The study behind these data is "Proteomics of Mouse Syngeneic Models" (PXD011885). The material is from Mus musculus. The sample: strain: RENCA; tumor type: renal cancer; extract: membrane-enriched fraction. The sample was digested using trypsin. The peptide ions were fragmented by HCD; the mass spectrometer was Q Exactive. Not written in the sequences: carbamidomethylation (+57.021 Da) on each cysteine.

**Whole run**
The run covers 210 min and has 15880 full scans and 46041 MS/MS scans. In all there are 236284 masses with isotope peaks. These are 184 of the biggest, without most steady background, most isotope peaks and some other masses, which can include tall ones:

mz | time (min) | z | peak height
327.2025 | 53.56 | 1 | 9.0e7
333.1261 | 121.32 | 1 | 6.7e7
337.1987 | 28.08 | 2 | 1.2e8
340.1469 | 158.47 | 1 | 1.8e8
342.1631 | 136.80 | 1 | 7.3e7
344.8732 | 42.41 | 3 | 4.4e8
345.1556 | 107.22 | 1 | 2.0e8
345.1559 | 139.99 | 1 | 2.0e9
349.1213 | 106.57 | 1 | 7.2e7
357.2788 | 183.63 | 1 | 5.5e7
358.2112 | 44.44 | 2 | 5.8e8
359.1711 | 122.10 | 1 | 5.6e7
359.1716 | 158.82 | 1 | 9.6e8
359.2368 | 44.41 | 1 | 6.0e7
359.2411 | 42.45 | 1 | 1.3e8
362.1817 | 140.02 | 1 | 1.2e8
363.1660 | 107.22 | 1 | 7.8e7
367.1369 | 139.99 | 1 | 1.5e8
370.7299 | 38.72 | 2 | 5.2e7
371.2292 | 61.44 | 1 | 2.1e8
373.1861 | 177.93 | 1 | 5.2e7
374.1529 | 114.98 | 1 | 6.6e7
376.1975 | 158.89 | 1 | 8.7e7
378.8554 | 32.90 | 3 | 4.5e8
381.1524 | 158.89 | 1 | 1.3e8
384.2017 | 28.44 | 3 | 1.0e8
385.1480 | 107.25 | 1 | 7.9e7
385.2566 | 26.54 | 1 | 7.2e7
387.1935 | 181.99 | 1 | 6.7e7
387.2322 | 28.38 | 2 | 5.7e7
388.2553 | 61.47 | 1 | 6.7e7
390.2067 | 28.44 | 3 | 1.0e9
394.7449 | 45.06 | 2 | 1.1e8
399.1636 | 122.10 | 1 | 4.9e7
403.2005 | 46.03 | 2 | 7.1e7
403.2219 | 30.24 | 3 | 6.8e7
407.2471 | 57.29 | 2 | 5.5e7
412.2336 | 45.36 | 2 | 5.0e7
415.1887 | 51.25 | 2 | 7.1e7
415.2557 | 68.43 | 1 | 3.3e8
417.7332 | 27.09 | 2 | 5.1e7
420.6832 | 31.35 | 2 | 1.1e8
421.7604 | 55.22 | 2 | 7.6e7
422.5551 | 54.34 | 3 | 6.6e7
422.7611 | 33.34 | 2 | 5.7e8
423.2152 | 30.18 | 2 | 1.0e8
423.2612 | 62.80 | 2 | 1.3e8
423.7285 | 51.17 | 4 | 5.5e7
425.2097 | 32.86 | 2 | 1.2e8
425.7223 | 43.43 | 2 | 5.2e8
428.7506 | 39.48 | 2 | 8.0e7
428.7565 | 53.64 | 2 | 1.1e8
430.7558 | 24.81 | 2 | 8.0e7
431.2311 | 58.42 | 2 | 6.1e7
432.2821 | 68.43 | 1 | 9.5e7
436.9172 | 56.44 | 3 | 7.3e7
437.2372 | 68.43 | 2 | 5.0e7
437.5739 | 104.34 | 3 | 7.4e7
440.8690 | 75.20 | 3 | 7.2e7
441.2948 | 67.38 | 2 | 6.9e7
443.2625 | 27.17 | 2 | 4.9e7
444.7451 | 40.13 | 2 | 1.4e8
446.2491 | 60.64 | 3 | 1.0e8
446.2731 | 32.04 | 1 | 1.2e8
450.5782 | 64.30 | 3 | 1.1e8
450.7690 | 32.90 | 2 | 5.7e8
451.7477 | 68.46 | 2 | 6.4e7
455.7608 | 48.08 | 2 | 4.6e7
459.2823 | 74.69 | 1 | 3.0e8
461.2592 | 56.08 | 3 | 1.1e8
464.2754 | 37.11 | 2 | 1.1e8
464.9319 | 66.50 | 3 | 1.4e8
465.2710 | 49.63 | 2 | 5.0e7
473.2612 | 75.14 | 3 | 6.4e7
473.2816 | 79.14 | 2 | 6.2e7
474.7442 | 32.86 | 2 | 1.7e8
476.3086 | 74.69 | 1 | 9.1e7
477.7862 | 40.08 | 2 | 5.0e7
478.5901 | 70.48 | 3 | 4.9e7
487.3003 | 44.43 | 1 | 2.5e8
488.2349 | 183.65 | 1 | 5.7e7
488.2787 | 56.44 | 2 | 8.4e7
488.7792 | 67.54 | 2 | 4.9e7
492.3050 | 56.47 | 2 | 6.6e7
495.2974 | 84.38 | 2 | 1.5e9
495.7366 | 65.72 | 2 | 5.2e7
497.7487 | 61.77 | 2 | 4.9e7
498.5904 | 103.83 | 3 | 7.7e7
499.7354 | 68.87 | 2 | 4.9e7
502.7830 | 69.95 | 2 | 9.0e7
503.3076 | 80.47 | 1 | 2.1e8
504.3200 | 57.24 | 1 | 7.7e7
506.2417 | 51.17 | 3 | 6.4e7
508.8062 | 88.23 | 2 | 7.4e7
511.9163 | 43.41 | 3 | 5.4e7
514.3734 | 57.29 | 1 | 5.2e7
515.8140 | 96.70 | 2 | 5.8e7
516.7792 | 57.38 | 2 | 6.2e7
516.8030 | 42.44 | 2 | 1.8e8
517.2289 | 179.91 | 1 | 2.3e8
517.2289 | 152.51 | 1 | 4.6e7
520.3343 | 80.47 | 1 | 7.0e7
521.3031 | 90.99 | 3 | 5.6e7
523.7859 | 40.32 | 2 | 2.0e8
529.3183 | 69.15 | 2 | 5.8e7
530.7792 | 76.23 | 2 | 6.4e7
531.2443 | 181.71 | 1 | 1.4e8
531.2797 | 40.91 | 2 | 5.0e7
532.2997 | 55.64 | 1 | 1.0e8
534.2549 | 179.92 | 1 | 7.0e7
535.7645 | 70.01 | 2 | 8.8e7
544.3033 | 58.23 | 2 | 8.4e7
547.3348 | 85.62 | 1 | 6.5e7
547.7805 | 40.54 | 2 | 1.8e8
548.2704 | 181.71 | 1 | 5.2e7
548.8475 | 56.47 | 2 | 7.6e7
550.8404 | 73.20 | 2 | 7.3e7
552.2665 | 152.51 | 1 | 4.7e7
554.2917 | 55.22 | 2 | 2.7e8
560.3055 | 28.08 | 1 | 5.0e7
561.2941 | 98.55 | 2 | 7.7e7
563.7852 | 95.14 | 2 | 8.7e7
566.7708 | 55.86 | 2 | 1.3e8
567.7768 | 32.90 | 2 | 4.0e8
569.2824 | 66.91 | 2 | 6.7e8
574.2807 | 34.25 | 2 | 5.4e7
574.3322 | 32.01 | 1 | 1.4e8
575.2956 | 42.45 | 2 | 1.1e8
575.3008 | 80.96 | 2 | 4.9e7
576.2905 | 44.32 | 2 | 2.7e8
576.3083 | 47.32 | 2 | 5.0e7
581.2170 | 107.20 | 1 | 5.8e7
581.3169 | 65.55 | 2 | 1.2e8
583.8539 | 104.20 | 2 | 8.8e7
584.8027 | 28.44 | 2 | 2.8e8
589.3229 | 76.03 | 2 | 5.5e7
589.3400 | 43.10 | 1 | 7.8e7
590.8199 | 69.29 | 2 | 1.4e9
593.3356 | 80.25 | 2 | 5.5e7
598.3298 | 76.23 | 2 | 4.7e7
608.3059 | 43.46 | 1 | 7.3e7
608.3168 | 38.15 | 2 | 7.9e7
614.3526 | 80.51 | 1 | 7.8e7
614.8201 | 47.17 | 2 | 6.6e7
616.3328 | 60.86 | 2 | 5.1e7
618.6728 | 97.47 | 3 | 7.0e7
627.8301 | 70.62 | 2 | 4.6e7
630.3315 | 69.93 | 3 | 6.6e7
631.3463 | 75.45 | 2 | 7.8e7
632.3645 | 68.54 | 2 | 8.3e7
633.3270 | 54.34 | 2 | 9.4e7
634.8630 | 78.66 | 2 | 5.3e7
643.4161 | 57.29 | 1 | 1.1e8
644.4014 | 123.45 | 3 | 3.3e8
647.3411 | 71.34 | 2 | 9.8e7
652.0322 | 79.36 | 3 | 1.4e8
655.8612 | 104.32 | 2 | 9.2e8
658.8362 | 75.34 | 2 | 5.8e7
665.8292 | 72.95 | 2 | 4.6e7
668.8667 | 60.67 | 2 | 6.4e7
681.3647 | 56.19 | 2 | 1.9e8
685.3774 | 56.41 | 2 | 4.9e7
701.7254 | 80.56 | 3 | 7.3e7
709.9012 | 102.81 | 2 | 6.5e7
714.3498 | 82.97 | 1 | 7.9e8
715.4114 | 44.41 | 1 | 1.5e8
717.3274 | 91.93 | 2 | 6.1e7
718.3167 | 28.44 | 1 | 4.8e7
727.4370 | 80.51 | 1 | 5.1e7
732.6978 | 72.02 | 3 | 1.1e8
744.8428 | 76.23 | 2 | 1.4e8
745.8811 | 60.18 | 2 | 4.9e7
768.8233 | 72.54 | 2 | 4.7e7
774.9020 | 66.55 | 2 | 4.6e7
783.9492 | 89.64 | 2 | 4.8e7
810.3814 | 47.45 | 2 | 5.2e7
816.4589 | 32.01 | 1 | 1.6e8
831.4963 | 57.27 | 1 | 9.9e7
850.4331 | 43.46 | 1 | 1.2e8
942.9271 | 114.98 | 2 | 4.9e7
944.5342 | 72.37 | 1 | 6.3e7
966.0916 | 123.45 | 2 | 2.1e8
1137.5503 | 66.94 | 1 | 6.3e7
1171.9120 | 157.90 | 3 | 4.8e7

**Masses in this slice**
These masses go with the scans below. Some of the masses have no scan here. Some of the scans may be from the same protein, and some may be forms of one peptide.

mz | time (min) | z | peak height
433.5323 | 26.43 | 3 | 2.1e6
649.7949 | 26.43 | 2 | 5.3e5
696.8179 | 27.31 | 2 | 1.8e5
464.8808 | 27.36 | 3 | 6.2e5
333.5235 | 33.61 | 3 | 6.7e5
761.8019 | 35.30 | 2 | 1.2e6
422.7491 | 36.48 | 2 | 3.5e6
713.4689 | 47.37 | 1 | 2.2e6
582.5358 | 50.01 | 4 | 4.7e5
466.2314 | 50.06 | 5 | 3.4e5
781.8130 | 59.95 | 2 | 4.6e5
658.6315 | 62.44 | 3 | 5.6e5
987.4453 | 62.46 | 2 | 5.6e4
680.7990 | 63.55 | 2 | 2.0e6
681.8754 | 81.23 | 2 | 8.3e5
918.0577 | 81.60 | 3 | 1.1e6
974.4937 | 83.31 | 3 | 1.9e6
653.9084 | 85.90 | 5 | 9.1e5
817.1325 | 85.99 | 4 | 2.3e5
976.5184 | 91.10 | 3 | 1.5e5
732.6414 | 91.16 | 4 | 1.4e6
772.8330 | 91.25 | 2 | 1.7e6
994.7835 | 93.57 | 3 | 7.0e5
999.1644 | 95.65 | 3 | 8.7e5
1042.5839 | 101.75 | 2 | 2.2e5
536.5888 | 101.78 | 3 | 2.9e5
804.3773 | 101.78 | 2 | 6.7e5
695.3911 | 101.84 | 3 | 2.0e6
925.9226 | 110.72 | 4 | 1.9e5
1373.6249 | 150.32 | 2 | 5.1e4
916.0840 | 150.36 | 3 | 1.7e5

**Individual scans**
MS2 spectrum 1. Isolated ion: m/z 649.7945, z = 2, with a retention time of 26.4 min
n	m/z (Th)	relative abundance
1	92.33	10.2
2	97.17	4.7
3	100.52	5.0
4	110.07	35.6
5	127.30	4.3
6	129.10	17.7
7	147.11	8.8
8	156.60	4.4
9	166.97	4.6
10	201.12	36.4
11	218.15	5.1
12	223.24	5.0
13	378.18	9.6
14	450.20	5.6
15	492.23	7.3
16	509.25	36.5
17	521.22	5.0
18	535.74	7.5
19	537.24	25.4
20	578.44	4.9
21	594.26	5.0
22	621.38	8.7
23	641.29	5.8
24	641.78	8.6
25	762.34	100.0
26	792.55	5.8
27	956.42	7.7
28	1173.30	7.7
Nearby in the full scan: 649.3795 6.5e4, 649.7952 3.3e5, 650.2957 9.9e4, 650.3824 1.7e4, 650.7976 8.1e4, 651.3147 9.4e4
Annotated peaks: {"y1 +K": 147.11, "y2 +A": 218.15, "y3 +C": 378.18, "y5 +SE": 594.26, "y7 +PA": 762.34, "y8²⁺ +H": 450.20, "y9 +G": 956.42, "y10²⁺ +N": 535.74, "b5": 537.24, "y1-H2O": 129.10, "a2": 201.12, "prec-NH3²⁺": 641.29, "H immonium": 110.07}
Putative peptide: DINGHPASECAK
ID confidence: very high, 99%
Protein: A disintegrin and metalloproteinase with thrombospondin motifs 1 (Adamts1, P97857)

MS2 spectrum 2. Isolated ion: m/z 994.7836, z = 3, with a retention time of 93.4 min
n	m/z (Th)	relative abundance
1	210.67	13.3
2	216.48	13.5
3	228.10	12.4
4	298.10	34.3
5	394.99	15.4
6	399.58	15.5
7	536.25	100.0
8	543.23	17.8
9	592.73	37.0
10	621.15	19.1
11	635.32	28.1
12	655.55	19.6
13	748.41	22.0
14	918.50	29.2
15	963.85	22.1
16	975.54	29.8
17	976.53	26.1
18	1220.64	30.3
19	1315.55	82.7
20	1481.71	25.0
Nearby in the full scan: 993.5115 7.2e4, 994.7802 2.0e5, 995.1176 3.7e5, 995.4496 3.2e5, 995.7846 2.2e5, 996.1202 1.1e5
Annotated peaks: {"y4": 536.25, "y5 +V": 635.32, "y6 +L": 748.41, "y8 +GL": 918.50, "y9 +G": 975.54, "y12 +GTS": 1220.64, "y14 +CT": 1481.71, "b2 +HC": 298.10, "b12": 1315.55, "b11-H2O²⁺": 592.73}
Putative peptide: HCPDAASTCTTLWCTGTSGGLLVCQTK
ID confidence: high, 90%
Protein: A disintegrin and metalloproteinase with thrombospondin motifs 1 (Adamts1, P97857)

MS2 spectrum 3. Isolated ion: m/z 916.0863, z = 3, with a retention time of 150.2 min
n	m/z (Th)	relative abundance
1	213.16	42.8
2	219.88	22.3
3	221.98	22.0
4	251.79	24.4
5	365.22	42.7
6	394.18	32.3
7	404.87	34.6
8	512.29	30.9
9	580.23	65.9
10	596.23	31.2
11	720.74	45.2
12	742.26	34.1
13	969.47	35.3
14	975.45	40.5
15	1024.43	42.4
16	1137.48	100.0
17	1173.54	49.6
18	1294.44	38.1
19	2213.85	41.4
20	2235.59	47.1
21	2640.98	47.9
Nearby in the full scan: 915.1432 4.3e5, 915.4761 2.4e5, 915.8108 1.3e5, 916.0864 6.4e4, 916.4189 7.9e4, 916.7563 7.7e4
Annotated peaks: {"y3 +CSK": 394.18, "y5 +GE": 580.23, "y9": 1137.48}
Putative peptide: TESFNAIPTFSEWVIEEWGECSK
ID confidence: low, 60%
Also possible: another sequence or form (low, 40%)
Protein: A disintegrin and metalloproteinase with thrombospondin motifs 1 (Adamts1, P97857), if the peptide is right

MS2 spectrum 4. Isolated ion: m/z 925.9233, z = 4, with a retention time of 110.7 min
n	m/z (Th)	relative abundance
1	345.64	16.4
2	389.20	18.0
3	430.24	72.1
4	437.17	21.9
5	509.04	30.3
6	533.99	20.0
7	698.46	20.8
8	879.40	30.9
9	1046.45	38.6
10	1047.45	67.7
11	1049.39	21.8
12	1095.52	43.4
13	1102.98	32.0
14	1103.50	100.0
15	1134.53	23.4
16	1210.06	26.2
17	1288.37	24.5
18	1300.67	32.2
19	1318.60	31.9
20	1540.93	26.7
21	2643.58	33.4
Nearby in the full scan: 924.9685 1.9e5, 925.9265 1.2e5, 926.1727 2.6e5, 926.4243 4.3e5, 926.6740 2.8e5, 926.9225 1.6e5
Annotated peaks: {"y4": 430.24, "y18²⁺": 1046.45, "y19²⁺ +L": 1102.98, "y23²⁺": 1318.60, "y23³⁺": 879.40, "b10-H2O": 1047.45}
Putative peptide: VSMGQNGDLYFANVLTSDNHSDYICNAHFPGTR
ID confidence: low, 60%
Also possible: another sequence or form (low, 40%)
Protein: Neural cell adhesion molecule L1 (L1cam, P11627), if the peptide is right

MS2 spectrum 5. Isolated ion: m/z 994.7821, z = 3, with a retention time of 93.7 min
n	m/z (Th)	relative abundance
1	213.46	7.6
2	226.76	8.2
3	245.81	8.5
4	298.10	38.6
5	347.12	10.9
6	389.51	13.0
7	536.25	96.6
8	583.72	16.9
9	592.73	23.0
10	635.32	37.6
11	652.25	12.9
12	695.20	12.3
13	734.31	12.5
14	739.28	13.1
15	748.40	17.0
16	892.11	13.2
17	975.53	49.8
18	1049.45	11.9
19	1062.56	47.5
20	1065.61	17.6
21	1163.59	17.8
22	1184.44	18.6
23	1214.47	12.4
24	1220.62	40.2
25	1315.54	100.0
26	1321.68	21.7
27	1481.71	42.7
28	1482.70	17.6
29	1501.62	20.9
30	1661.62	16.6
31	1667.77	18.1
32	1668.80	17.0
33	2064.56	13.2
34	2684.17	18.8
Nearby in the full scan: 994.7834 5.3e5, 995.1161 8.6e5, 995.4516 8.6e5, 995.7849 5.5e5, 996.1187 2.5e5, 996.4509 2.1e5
Same precursor as scan 2 and at about the same time. Recurring here: scan 2's b2, b12, y4, y5, y6, y9, y12 and y14.
Annotated peaks: {"y4": 536.25, "y5 +V": 635.32, "y6 +L": 748.40, "y9 +GGL": 975.53, "y10 +S": 1062.56, "y11 +T": 1163.59, "y12 +G": 1220.62, "y13 +T": 1321.68, "y14 +C": 1481.71, "y15 +W": 1667.77, "b2 +HC": 298.10, "b6": 652.25, "b7 +S": 739.28, "b12": 1315.54, "b13 +W": 1501.62, "b14 +C": 1661.62, "b11-H2O": 1184.44, "b11-H2O²⁺": 592.73, "int WC": 347.12}
Putative peptide: HCPDAASTCTTLWCTGTSGGLLVCQTK
ID confidence: very high, 99%
Protein: A disintegrin and metalloproteinase with thrombospondin motifs 1 (Adamts1, P97857)

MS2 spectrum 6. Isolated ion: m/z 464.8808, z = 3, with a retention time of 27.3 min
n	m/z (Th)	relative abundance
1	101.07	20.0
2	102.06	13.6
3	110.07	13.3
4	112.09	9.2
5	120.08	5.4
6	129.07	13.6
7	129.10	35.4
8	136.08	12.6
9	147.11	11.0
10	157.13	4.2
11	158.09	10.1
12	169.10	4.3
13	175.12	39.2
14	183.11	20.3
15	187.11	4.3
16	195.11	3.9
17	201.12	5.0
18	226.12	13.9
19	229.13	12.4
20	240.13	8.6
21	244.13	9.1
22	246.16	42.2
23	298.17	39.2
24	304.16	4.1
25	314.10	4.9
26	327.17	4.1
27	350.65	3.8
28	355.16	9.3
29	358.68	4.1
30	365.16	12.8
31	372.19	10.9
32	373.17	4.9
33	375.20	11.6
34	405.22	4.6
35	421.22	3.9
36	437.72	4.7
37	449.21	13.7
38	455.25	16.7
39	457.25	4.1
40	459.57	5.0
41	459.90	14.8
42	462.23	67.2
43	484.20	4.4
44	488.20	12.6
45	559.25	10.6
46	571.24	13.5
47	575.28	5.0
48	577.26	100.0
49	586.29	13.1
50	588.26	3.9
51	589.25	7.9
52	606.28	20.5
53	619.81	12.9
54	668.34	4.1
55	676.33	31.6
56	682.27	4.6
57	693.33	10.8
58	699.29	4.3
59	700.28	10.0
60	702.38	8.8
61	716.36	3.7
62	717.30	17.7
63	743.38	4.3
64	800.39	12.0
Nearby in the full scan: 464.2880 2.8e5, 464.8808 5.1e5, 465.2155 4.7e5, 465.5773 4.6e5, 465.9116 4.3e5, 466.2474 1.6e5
Annotated peaks: {"y1 +R": 175.12, "y2 +A": 246.16, "y3 +E": 375.20, "y4 +S": 462.23, "y5 +D": 577.26, "y6 +V": 676.33, "b2 +DK": 244.13, "b3 +E": 373.17, "b4 +D": 488.20, "b5 +T": 589.25, "b6 +Q": 717.30, "y1-NH3": 158.09, "y2-NH3": 229.13, "y5-H2O": 559.25, "b2-H2O": 226.12, "b3-H2O": 355.16, "b5-H2O": 571.24, "b6-H2O": 699.29, "b6-NH3": 700.28, "Q immonium": 101.07, "E immonium": 102.06, "R-NH3 immonium": 112.09}
Putative peptide: DKEDTQVDSEAR
ID confidence: very high, 99%
Protein: Neural cell adhesion molecule L1 (L1cam, P11627)

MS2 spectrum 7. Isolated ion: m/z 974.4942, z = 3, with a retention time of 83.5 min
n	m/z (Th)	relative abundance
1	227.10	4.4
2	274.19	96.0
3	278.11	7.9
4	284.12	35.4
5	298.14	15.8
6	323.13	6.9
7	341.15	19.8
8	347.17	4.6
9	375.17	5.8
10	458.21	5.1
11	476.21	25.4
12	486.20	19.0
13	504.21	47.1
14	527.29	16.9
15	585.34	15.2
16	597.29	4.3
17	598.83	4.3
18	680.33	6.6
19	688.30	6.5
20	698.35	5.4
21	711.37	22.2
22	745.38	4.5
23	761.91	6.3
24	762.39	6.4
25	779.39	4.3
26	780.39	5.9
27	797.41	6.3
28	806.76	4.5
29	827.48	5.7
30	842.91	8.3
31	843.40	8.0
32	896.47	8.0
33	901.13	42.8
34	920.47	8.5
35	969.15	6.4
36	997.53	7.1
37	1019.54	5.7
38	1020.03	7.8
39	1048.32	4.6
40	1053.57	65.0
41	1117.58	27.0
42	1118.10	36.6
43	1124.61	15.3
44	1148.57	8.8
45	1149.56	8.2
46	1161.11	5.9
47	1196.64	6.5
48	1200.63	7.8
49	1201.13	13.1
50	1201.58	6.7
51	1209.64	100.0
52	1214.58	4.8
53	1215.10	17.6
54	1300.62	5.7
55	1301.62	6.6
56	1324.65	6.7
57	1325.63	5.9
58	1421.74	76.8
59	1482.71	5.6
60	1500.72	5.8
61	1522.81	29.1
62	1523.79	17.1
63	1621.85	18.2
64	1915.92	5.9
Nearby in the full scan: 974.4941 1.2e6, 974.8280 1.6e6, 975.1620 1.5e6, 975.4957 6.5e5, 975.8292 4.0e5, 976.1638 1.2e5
Annotated peaks: {"y2 +VR": 274.19, "y5 +PVD": 585.34, "y7 +KN": 827.48, "y9 +PE": 1053.57, "y9²⁺": 527.29, "y10 +A": 1124.61, "y13 +PEA": 1421.74, "y13²⁺": 711.37, "y14 +T": 1522.81, "y14²⁺": 761.91, "y15 +V": 1621.85, "y19²⁺": 1019.54, "y21²⁺ +PV": 1117.58, "y22²⁺ +S": 1161.11, "y23²⁺ +P": 1209.64, "y26³⁺ +PGE": 901.13, "b4": 375.17, "b5 +E": 504.21, "b7 +PS": 688.30, "b13": 1300.62, "b15 +VT": 1500.72, "b26²⁺": 1324.65, "y23-H2O²⁺": 1200.63, "y23-NH3²⁺": 1201.13, "b5-H2O": 486.20, "b15-H2O": 1482.71, "a5": 476.21, "int EP": 227.10, "int PGE": 284.12, "int PEA": 298.14, "int GPGE": 341.15, "int PSPVSE": 597.29, "b13 isotope": 1301.62}
Putative peptide: YGPGEPSPVSETVVTPEAAPEKNPVDVR
ID confidence: high, 90%
Protein: a variant or close relative of Neural cell adhesion molecule L1 (L1cam, P11627)

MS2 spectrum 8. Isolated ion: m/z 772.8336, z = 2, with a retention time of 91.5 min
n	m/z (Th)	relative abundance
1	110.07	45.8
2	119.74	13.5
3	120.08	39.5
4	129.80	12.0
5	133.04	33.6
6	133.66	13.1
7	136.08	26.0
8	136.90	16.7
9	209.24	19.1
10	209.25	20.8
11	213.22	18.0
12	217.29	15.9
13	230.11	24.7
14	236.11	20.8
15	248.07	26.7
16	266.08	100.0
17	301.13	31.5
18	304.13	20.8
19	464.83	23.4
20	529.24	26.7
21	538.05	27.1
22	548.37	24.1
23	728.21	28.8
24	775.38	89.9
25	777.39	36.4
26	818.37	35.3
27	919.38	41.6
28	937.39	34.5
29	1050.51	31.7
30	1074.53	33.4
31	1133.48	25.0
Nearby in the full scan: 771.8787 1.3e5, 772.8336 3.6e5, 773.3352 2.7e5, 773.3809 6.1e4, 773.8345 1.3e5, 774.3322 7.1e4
Annotated peaks: {"y2 +CS": 266.08, "b2 +HY": 301.13, "b4 +ID": 529.24, "b7 +FCT": 937.39, "y2-H2O": 248.07, "b7-H2O": 919.38, "H immonium": 110.07, "F immonium": 120.08, "C(cam) immonium": 133.04, "Y immonium": 136.08}
Putative peptide: HYIDFCTLTQCS
ID confidence: high, 90%
Protein: A disintegrin and metalloproteinase with thrombospondin motifs 1 (Adamts1, P97857)

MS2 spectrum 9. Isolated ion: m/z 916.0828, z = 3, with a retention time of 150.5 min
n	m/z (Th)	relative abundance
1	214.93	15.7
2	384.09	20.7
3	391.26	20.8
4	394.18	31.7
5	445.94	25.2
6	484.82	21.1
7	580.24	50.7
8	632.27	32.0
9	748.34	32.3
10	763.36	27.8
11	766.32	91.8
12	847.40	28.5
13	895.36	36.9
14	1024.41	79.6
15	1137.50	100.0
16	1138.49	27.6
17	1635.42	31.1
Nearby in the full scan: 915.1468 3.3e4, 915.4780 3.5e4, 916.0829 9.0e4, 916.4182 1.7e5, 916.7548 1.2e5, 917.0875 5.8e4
Annotated peaks: {"y3 +CSK": 394.18, "y5 +GE": 580.24, "y6 +W": 766.32, "y7 +E": 895.36, "y8 +E": 1024.41, "y9 +I": 1137.50, "b7": 763.36, "b6-H2O": 632.27}
Putative peptide: TESFNAIPTFSEWVIEEWGECSK
ID confidence: high, 90%
Protein: A disintegrin and metalloproteinase with thrombospondin motifs 1 (Adamts1, P97857)

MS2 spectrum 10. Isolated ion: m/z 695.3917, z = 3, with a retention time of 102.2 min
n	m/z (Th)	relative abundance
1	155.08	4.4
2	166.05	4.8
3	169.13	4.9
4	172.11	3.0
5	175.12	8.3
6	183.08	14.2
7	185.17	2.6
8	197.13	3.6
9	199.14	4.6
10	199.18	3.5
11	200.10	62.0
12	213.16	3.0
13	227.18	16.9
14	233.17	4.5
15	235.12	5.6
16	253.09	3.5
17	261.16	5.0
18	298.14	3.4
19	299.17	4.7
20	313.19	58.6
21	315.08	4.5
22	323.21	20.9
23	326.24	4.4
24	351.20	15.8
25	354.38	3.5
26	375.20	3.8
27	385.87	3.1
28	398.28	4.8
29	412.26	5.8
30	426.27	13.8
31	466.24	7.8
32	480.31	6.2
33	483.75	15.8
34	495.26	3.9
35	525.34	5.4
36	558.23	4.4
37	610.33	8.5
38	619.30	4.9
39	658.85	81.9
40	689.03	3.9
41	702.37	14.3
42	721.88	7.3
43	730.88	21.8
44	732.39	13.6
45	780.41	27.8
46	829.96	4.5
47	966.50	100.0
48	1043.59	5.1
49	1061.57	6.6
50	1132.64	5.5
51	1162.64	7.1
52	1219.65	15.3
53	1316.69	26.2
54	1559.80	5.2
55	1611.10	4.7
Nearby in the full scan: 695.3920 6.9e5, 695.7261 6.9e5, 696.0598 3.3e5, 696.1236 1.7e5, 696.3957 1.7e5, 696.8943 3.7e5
Annotated peaks: {"y1 +R": 175.12, "y5": 619.30, "y6 +L": 732.39, "y8 +PH": 966.50, "y8²⁺": 483.75, "y10 +PV": 1162.64, "y11 +G": 1219.65, "y11²⁺": 610.33, "y12 +P": 1316.69, "y12²⁺": 658.85, "y13²⁺ +S": 702.37, "y14²⁺ +G": 730.88, "y15 +V": 1559.80, "y15²⁺": 780.41, "b2 +AQ": 200.10, "b3 +L": 313.19, "b4 +L": 426.27, "b5 +V": 525.34, "y14-H2O²⁺": 721.88, "b2-NH3": 183.08, "a2": 172.11, "a4": 398.28, "int PG": 155.08, "int PV-CO": 169.13, "int LV-CO": 185.17, "int PV": 197.13, "int VV": 199.14, "int LL-CO": 199.18, "int LV": 213.16, "int LL": 227.18, "int PH": 235.12, "int LLV": 326.24, "int PGPV": 351.20}
Putative peptide: AQLLVVGSPGPVPHLELSDR
ID confidence: very high, 99%
Protein: Neural cell adhesion molecule L1 (L1cam, P11627)

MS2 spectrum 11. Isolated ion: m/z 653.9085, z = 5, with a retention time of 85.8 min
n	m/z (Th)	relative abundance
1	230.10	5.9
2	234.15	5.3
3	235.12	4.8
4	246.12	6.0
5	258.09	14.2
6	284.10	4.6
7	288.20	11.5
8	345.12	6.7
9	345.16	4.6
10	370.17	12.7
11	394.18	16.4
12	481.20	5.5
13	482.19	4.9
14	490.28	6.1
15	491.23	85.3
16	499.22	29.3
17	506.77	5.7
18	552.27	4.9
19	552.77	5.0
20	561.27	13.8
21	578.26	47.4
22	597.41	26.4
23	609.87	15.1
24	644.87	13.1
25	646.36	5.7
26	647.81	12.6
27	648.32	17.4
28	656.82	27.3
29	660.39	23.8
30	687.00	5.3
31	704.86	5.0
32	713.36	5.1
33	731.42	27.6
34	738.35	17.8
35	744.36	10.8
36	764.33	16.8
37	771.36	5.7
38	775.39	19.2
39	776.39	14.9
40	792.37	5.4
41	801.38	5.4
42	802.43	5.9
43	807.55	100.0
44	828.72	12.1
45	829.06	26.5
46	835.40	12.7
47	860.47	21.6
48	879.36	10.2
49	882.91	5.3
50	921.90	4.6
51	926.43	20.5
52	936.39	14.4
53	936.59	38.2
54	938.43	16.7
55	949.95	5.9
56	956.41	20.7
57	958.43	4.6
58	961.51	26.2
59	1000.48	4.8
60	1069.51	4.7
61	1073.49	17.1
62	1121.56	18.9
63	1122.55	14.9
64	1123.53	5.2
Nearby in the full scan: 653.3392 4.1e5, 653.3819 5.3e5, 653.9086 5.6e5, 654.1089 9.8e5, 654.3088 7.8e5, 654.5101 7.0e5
Annotated peaks: {"y2 +SK": 234.15, "y3 +C": 394.18, "y4 +P": 491.23, "y4²⁺": 246.12, "y5 +S": 578.26, "y6 +W": 764.33, "y7 +D": 879.36, "y8 +G": 936.39, "b12²⁺": 656.82, "b13²⁺ +L": 713.36, "b19³⁺": 744.36, "b12-H2O²⁺": 647.81, "b13-NH3²⁺": 704.86, "b17-H2O²⁺": 949.95, "int SPC": 345.12, "int PHWQV": 648.32}
Putative peptide: EVKPASTRPCADLPCPHWQVGDWSPCSK
ID confidence: high, 90%
Protein: A disintegrin and metalloproteinase with thrombospondin motifs 1 (Adamts1, P97857)

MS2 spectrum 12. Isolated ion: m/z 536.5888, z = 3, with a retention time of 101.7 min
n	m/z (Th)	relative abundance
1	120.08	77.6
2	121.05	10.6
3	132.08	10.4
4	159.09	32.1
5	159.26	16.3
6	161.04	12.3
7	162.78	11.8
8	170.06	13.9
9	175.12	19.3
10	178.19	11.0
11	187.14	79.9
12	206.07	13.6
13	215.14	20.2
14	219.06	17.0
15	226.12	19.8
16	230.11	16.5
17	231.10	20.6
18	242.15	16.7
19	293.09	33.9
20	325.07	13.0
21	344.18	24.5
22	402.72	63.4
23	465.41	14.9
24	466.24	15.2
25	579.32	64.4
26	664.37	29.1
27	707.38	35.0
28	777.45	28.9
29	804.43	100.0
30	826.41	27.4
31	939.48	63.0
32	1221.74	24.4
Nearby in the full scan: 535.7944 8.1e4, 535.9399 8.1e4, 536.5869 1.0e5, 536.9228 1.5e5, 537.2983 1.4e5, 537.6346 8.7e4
Annotated peaks: {"y1 +R": 175.12, "y3 +QY": 466.24, "y4 +I": 579.32, "y5 +Q": 707.38, "y6 +P": 804.43, "y6²⁺": 402.72, "W immonium": 159.09}
Putative peptide: WMDWNAPQIQYR
ID confidence: high, 90%
Protein: Neural cell adhesion molecule L1 (L1cam, P11627)

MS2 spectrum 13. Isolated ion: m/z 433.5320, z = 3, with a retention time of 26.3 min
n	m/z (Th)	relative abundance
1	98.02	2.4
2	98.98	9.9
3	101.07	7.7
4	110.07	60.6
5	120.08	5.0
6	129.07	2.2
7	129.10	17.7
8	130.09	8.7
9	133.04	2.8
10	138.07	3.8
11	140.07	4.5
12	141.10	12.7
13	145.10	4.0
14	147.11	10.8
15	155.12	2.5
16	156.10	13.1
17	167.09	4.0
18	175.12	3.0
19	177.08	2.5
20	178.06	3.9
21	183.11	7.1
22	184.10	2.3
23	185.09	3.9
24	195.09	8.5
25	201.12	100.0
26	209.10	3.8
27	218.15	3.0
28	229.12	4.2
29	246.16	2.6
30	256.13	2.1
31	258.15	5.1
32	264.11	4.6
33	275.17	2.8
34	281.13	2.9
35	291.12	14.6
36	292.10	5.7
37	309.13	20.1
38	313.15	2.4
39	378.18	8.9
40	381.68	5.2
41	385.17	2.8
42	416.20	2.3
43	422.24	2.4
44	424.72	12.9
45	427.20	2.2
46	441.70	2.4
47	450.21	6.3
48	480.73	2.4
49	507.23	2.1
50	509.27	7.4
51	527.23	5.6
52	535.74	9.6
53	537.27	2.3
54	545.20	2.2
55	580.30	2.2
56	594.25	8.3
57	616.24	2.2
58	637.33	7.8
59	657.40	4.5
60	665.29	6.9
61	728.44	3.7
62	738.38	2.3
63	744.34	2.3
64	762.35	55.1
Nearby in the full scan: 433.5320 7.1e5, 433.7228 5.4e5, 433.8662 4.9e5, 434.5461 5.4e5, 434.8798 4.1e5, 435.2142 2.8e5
The same neutral mass as scan 1, in a different charge state and at about the same time. Recurring here: scan 1's y1, y2, y3, y5, y7, y8²⁺ and y10²⁺.
Annotated peaks: {"y1 +K": 147.11, "y2 +A": 218.15, "y3 +C": 378.18, "y4 +E": 507.23, "y5 +S": 594.25, "y6 +A": 665.29, "y7 +P": 762.35, "y7²⁺": 381.68, "y8²⁺ +H": 450.21, "y10²⁺ +NG": 535.74, "b2 +DI": 229.12, "y1-H2O": 129.10, "y1-NH3": 130.09, "y7-H2O": 744.34, "y10-NH3²⁺": 527.23, "a2": 201.12, "int GH-CO": 167.09, "int GH": 195.09, "int PAS": 256.13, "int NGH": 309.13, "int PASE": 385.17, "int PASEC": 545.20, "int PASECA": 616.24, "H immonium": 110.07, "C(cam) immonium": 133.04}
Putative peptide: DINGHPASECAK
ID confidence: very high, 99%
Protein: A disintegrin and metalloproteinase with thrombospondin motifs 1 (Adamts1, P97857)

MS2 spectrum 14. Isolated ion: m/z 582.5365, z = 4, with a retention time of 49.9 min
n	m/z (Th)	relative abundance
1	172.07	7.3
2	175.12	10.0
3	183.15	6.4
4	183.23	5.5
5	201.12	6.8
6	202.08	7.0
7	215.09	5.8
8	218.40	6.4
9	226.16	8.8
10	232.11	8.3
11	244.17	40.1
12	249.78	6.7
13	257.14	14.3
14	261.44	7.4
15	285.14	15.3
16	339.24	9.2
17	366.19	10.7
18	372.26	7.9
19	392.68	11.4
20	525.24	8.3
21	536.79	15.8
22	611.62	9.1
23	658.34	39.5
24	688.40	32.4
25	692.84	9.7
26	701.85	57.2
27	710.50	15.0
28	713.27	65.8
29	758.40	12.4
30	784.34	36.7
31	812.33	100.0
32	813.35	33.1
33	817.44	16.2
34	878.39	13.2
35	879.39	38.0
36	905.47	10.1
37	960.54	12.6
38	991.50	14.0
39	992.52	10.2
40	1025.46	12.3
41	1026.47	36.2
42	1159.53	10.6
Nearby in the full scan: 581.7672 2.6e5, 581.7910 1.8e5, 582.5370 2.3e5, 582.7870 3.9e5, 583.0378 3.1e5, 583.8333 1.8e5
Annotated peaks: {"y2 +PK": 244.17, "y3 +K": 372.26, "y6 +PLK": 710.50, "y9²⁺ +SCD": 536.79, "y11²⁺ +NE": 658.34, "y12²⁺ +S": 701.85, "y13²⁺ +L": 758.40, "b7": 713.27, "b8 +V": 812.33, "y2-H2O": 226.16, "y12-H2O²⁺": 692.84, "a2": 232.11, "a8": 784.34, "int LS": 201.12, "int SN": 202.08, "int PLK": 339.24}
Putative peptide: CVSHDGGVLSNESCDPLKKPK
ID confidence: high, 90%
Protein: A disintegrin and metalloproteinase with thrombospondin motifs 1 (Adamts1, P97857)

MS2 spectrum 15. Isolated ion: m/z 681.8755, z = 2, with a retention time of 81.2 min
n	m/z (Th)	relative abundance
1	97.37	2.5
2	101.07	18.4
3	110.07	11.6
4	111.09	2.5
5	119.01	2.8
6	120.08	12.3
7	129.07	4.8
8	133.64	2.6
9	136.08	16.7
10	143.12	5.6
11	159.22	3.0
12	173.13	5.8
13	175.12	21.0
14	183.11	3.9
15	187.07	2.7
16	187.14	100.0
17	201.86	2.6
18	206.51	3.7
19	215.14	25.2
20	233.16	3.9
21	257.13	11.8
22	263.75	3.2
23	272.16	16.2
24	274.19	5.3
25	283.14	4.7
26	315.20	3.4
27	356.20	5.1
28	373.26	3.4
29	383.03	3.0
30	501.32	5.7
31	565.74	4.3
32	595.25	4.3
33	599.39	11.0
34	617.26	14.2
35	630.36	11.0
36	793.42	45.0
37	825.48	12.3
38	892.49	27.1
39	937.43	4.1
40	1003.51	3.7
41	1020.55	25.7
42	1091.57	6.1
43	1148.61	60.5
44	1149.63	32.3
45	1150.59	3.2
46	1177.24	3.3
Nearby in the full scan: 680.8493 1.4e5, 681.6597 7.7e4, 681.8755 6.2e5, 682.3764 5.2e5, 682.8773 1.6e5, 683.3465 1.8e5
Annotated peaks: {"y1 +R": 175.12, "y2 +V": 274.19, "y3 +V": 373.26, "y4 +Q": 501.32, "y5 +E": 630.36, "y6 +Y": 793.42, "y7 +V": 892.49, "y8 +Q": 1020.55, "y10 +GA": 1148.61, "b2 +TI": 215.14, "b3 +G": 272.16, "a2": 187.14, "int GA": 129.07, "int GAQ": 257.13, "int GAQV": 356.20, "Q immonium": 101.07, "Y immonium": 136.08}
Putative peptide: TIGAQVYEQVVR
ID confidence: very high, 99%
Protein: Beta-1,4-galactosyltransferase 5 (B4galt5, Q9JMK0)

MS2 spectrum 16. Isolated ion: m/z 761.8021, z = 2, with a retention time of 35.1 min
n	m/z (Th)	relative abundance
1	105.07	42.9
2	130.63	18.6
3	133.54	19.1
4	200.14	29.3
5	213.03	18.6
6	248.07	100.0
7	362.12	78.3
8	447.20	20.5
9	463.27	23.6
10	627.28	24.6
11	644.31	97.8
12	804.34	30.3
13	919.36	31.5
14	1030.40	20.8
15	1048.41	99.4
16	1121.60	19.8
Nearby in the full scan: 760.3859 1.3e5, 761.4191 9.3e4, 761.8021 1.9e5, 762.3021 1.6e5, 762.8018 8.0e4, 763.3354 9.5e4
Annotated peaks: {"y6": 644.31, "y7 +C": 804.34, "y8 +D": 919.36, "y9 +E": 1048.41, "b2 +SC": 248.07, "b3 +N": 362.12, "y6-NH3": 627.28, "y9-H2O": 1030.40}
Putative peptide: SCNIEDCPDNNGK
ID confidence: very high, 99%
Protein: A disintegrin and metalloproteinase with thrombospondin motifs 1 (Adamts1, P97857)

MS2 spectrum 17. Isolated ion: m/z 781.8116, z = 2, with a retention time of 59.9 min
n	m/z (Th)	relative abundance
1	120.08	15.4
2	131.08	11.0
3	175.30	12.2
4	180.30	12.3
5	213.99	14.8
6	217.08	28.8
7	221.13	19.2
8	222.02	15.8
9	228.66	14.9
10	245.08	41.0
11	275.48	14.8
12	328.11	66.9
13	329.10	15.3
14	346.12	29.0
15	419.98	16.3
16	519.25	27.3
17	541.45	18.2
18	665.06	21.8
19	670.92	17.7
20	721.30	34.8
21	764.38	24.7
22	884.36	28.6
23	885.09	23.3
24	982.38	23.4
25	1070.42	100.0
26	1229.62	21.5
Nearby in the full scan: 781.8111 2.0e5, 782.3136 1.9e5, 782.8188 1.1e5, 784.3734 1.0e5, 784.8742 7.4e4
Annotated peaks: {"y4": 519.25, "y6 +SD": 721.30, "y7 +Y": 884.36, "y9 +GE": 1070.42, "b2 +DE": 245.08, "b3 +T": 346.12, "b3-H2O": 328.11, "a2": 217.08, "F immonium": 120.08}
Putative peptide: DETFGEYSDNEEK
ID confidence: very high, 99%
Protein: a variant or close relative of Neural cell adhesion molecule L1 (L1cam, P11627)

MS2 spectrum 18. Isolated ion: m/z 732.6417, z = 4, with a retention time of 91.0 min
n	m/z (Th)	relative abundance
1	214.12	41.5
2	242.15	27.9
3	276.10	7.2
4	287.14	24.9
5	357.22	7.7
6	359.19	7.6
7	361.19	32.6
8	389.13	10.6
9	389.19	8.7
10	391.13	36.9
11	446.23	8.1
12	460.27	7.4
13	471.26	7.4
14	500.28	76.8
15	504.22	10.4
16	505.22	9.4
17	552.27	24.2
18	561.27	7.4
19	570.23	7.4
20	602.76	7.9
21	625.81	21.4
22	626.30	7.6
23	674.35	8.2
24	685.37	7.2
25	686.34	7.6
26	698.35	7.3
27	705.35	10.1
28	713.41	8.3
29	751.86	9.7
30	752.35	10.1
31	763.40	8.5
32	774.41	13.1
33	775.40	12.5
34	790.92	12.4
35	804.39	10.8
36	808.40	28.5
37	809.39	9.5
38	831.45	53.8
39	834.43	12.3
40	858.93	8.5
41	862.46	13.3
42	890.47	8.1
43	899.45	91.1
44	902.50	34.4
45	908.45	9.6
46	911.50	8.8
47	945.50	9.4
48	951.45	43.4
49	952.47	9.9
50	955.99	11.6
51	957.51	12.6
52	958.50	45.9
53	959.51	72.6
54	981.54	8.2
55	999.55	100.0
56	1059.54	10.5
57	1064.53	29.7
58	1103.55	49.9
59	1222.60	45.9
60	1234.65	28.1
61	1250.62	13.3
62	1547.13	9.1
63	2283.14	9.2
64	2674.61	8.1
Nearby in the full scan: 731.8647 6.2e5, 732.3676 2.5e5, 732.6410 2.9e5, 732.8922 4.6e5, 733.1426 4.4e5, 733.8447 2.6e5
Annotated peaks: {"y8": 831.45, "y9 +A": 902.50, "y10 +P": 999.55, "y10²⁺": 500.28, "b3 +MSG": 276.10, "b4 +I": 389.19, "b12": 1250.62, "b12²⁺": 625.81, "b14²⁺ +HD": 751.86, "b15²⁺ +I": 808.40, "b17²⁺ +VT": 908.45, "y3-H2O": 357.22, "y10-H2O": 981.54, "b17-H2O²⁺": 899.45, "b18-H2O²⁺": 955.99, "a4": 361.19, "int ATN": 287.14, "int PGYHD": 570.23, "b14²⁺ isotope": 752.35}
Putative peptide: MSGIVTSTRPGYHDIVTIPAGATNIEVK
ID confidence: high, 90%
Protein: A disintegrin and metalloproteinase with thrombospondin motifs 1 (Adamts1, P97857)

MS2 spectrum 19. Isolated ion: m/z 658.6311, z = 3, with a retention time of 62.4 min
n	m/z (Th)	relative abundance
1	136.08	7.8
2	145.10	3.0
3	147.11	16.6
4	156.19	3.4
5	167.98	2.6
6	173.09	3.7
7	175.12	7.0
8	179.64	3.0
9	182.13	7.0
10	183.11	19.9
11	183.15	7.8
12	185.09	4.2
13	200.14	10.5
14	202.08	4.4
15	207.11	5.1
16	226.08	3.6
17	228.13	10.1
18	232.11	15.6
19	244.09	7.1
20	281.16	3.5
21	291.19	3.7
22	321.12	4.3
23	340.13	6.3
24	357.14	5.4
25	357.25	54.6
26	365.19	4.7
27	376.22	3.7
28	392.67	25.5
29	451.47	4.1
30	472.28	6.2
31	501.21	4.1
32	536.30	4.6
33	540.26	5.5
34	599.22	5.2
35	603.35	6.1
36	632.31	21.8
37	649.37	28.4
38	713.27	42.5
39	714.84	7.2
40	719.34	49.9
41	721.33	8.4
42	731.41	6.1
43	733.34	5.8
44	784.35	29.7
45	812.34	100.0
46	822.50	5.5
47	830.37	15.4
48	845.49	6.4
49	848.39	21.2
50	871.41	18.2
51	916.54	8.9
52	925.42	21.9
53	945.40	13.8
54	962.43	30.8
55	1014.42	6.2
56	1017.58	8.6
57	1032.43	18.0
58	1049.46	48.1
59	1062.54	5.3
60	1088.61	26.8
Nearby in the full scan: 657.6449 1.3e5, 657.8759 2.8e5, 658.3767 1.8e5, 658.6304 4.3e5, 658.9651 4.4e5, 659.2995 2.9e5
Compared with scan 14, the neutral mass is about 353.25 Da lighter. Shared peaks include scan 14's b7 and b8. Moved by the same mass: scan 14's y6 to 357.25 (y3 here).
Annotated peaks: {"y1 +K": 147.11, "y3 +PL": 357.25, "y4 +D": 472.28, "y5 +C": 632.31, "y6 +S": 719.34, "y7 +E": 848.39, "y8 +N": 962.43, "y9 +S": 1049.46, "b7": 713.27, "b7²⁺": 357.14, "b8 +V": 812.34, "b9 +L": 925.42, "y7-H2O": 830.37, "y8-NH3": 945.40, "y9-NH3": 1032.43, "a2": 232.11, "int SN": 202.08, "int NE-H2O": 226.08, "int NE": 244.09, "int SHD": 340.13}
Putative peptide: CVSHDGGVLSNESCDPLK
ID confidence: very high, 99%
Protein: A disintegrin and metalloproteinase with thrombospondin motifs 1 (Adamts1, P97857)

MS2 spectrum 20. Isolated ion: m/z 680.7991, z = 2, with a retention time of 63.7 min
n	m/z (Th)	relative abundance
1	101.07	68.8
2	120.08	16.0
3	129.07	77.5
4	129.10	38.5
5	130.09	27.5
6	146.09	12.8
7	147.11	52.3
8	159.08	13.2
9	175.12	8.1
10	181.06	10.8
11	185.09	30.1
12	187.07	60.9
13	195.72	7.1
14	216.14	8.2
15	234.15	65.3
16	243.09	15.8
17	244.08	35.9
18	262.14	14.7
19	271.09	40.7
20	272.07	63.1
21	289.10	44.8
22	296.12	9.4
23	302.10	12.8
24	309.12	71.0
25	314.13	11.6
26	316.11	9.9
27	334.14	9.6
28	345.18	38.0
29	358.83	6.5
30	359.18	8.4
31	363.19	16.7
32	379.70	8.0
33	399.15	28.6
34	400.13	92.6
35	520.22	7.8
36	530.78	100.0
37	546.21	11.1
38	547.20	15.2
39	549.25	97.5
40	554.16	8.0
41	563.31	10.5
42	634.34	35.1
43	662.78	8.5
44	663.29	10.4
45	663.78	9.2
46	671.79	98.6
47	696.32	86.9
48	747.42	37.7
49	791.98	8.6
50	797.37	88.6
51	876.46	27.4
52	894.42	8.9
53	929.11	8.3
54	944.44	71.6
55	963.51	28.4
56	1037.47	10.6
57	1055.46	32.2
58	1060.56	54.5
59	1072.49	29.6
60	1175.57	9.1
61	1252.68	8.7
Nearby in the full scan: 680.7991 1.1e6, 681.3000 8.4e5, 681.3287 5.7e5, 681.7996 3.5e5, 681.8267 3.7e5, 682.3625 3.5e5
Annotated peaks: {"y1 +K": 147.11, "y2 +S": 234.15, "y3 +E": 363.19, "y5 +GE": 549.25, "y6 +F": 696.32, "y7 +T": 797.37, "y8 +F": 944.44, "b2 +QC": 289.10, "y1-H2O": 129.10, "y1-NH3": 130.09, "y2-H2O": 216.14, "y3-H2O": 345.18, "b2-H2O": 271.09, "b2-NH3": 272.07, "b3-H2O": 399.15, "b3-NH3": 400.13, "b4-H2O": 546.21, "b4-NH3": 547.20, "a1": 101.07, "prec-H2O²⁺": 671.79, "int GEE": 316.11, "int FGE": 334.14, "F immonium": 120.08}
Putative peptide: QCQFTFGEESK
ID confidence: very high, 99%
Protein: A disintegrin and metalloproteinase with thrombospondin motifs 1 (Adamts1, P97857)
Looks chimeric with: GEDPSELATTVDK/2 at m/z 681.33, with b2 187.07, y2 262.14, b3 302.10, y5 563.31, y6 634.34, y7 747.42, y8 876.46, y10 1060.56, y11 1175.57

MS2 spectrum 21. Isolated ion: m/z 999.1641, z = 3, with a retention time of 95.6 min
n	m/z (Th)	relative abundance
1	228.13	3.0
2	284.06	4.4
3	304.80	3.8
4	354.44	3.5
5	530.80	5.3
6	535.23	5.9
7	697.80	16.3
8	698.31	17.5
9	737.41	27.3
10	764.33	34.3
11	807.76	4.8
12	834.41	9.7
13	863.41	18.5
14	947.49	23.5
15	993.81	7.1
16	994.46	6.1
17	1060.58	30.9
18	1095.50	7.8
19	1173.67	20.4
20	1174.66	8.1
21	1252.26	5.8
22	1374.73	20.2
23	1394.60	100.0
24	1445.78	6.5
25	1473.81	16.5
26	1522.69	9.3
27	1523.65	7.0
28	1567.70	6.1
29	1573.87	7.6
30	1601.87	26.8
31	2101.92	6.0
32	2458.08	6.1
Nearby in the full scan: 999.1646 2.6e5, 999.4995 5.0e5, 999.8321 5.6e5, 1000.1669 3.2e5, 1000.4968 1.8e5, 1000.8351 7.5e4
Annotated peaks: {"y4": 535.23, "y6 +TQ": 764.33, "y7 +V": 863.41, "y8 +M": 994.46, "y9 +T": 1095.50, "y12 +PSD": 1394.60, "y12²⁺": 697.80, "y13 +Q": 1522.69, "b7": 834.41, "b8 +L": 947.49, "b9 +I": 1060.58, "b9²⁺": 530.80, "b10 +L": 1173.67, "b12 +SN": 1374.73, "b13 +V": 1473.81, "b13²⁺": 737.41, "b14 +Q": 1601.87, "a14": 1573.87, "y12²⁺ isotope": 698.31}
Putative peptide: YRIEQGSLILSNVQPSDTMVTQCEAR
ID confidence: high, 90%
Protein: a variant or close relative of Neural cell adhesion molecule L1 (L1cam, P11627)

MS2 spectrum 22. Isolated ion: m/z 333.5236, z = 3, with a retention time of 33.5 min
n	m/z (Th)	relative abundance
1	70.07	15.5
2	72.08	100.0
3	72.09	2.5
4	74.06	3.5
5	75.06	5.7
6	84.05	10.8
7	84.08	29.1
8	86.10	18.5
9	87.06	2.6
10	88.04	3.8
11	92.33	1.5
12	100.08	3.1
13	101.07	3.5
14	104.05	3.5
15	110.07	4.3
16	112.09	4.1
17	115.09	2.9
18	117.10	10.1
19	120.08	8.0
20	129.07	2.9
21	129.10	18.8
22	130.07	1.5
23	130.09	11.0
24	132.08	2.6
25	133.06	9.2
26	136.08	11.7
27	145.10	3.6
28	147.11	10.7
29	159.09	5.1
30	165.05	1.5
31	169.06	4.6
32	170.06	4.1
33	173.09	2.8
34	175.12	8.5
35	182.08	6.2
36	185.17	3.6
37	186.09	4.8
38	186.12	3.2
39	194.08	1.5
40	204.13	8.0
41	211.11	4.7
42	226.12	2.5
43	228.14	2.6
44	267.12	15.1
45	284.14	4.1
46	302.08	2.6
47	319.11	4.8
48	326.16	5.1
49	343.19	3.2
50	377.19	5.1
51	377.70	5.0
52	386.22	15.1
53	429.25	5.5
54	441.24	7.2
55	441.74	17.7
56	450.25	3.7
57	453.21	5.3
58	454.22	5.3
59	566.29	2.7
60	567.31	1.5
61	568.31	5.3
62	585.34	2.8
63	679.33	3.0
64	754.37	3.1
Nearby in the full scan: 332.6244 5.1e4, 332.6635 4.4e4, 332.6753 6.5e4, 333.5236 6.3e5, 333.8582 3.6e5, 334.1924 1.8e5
Annotated peaks: {"y1 +K": 147.11, "y1²⁺": 74.06, "y2 +G": 204.13, "y4 +PQ": 429.25, "y5 +R": 585.34, "y6²⁺ +W": 386.22, "y7²⁺ +Q": 450.25, "b2 +VQ": 228.14, "y1-H2O": 129.10, "y1-NH3": 130.09, "y2-H2O": 186.12, "y6-NH3²⁺": 377.70, "y7-NH3²⁺": 441.74, "b2-NH3": 211.11, "int QG": 186.09, "int PQ": 226.12, "int WR": 343.19, "P immonium": 70.07, "V immonium": 72.08, "Q-NH3 immonium": 84.05, "K-NH3 immonium": 84.08, "Q immonium": 101.07, "R-NH3 immonium": 112.09, "W immonium": 159.09}
Putative peptide: VQWRPQGK
ID confidence: very high, 99%
Protein: Neural cell adhesion molecule L1 (L1cam, P11627)

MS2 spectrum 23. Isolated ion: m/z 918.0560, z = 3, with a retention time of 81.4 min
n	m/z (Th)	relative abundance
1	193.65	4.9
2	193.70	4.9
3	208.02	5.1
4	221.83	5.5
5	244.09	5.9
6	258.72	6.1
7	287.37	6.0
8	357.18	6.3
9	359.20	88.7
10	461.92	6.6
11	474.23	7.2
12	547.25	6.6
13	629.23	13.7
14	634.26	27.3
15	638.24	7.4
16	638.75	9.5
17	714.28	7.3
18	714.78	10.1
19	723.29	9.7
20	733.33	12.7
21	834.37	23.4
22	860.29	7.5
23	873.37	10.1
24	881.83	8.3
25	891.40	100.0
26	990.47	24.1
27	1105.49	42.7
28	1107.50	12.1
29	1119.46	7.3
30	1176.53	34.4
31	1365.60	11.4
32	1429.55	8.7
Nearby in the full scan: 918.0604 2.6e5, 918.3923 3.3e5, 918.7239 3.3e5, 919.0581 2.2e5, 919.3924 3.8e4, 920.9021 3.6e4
Annotated peaks: {"y3 +PSR": 359.20, "y4 +D": 474.23, "y5 +C": 634.26, "y6 +V": 733.33, "y7 +T": 834.37, "y8 +G": 891.40, "y9 +V": 990.47, "y10 +D": 1105.49, "y11 +A": 1176.53, "b2 +QD": 244.09, "b3 +L": 357.18, "b11²⁺": 638.24, "b13²⁺ +LG": 723.29, "b16²⁺ +MAD": 881.83, "b11-H2O²⁺": 629.23, "b13-H2O²⁺": 714.28, "b13-NH3²⁺": 714.78}
Putative peptide: QDLCGSHTCDTLGMADVGTVCDPSR
ID confidence: very high, 99%
Protein: A disintegrin and metalloproteinase with thrombospondin motifs 1 (Adamts1, P97857)

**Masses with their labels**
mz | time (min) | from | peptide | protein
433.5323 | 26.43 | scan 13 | DINGHPASECAK | Adamts1
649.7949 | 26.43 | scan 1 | DINGHPASECAK | Adamts1
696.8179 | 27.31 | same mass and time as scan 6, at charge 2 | DKEDTQVDSEAR | L1cam
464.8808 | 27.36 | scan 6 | DKEDTQVDSEAR | L1cam
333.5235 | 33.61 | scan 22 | VQWRPQGK | L1cam
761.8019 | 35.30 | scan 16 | SCNIEDCPDNNGK | Adamts1
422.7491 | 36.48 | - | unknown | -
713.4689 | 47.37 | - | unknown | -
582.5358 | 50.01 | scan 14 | CVSHDGGVLSNESCDPLKKPK | Adamts1
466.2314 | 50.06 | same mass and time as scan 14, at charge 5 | CVSHDGGVLSNESCDPLKKPK | Adamts1
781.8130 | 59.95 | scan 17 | DETFGEYSDNEEK | a variant or close relative of L1cam
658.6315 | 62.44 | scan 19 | CVSHDGGVLSNESCDPLK | Adamts1
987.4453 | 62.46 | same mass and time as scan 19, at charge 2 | CVSHDGGVLSNESCDPLK | Adamts1
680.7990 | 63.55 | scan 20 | QCQFTFGEESK | Adamts1
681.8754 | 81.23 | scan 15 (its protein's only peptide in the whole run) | TIGAQVYEQVVR | B4galt5 (rests on one peptide)
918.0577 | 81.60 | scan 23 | QDLCGSHTCDTLGMADVGTVCDPSR | Adamts1
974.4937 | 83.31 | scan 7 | YGPGEPSPVSETVVTPEAAPEKNPVDVR | a variant or close relative of L1cam
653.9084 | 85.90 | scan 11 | EVKPASTRPCADLPCPHWQVGDWSPCSK | Adamts1
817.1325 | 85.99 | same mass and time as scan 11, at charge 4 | EVKPASTRPCADLPCPHWQVGDWSPCSK | Adamts1
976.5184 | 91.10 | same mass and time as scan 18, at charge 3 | MSGIVTSTRPGYHDIVTIPAGATNIEVK | Adamts1
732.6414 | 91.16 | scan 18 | MSGIVTSTRPGYHDIVTIPAGATNIEVK | Adamts1
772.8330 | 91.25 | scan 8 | HYIDFCTLTQCS | Adamts1
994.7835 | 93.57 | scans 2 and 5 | HCPDAASTCTTLWCTGTSGGLLVCQTK | Adamts1
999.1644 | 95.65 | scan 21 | YRIEQGSLILSNVQPSDTMVTQCEAR | a variant or close relative of L1cam
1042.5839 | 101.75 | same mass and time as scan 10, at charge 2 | AQLLVVGSPGPVPHLELSDR | L1cam
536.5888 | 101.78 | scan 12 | WMDWNAPQIQYR | L1cam
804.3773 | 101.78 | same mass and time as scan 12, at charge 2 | WMDWNAPQIQYR | L1cam
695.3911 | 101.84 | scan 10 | AQLLVVGSPGPVPHLELSDR | L1cam
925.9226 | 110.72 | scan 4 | VSMGQNGDLYFANVLTSDNHSDYICNAHFPGTR (uncertain) | L1cam, if the peptide is right
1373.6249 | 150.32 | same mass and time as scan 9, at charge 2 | TESFNAIPTFSEWVIEEWGECSK | Adamts1
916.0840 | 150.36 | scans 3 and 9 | TESFNAIPTFSEWVIEEWGECSK | Adamts1

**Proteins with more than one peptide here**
- Scans 1, 2, 5, 8, 9, 11, 13, 14, 16, 18, 19, 20 and 23: 11 peptides of A disintegrin and metalloproteinase with thrombospondin motifs 1 (Adamts1, P97857). These scans cover residues 360-384, 488-525, 608-620, 728-755, 847-869, 884-923 and 936-968 of its 968 residues. Scan 3 may belong here too.
- Scans 6, 7, 10, 12, 17, 21 and 22: 7 peptides of Neural cell adhesion molecule L1 (L1cam, P11627) or of its close relatives. Scan 4 may belong here too.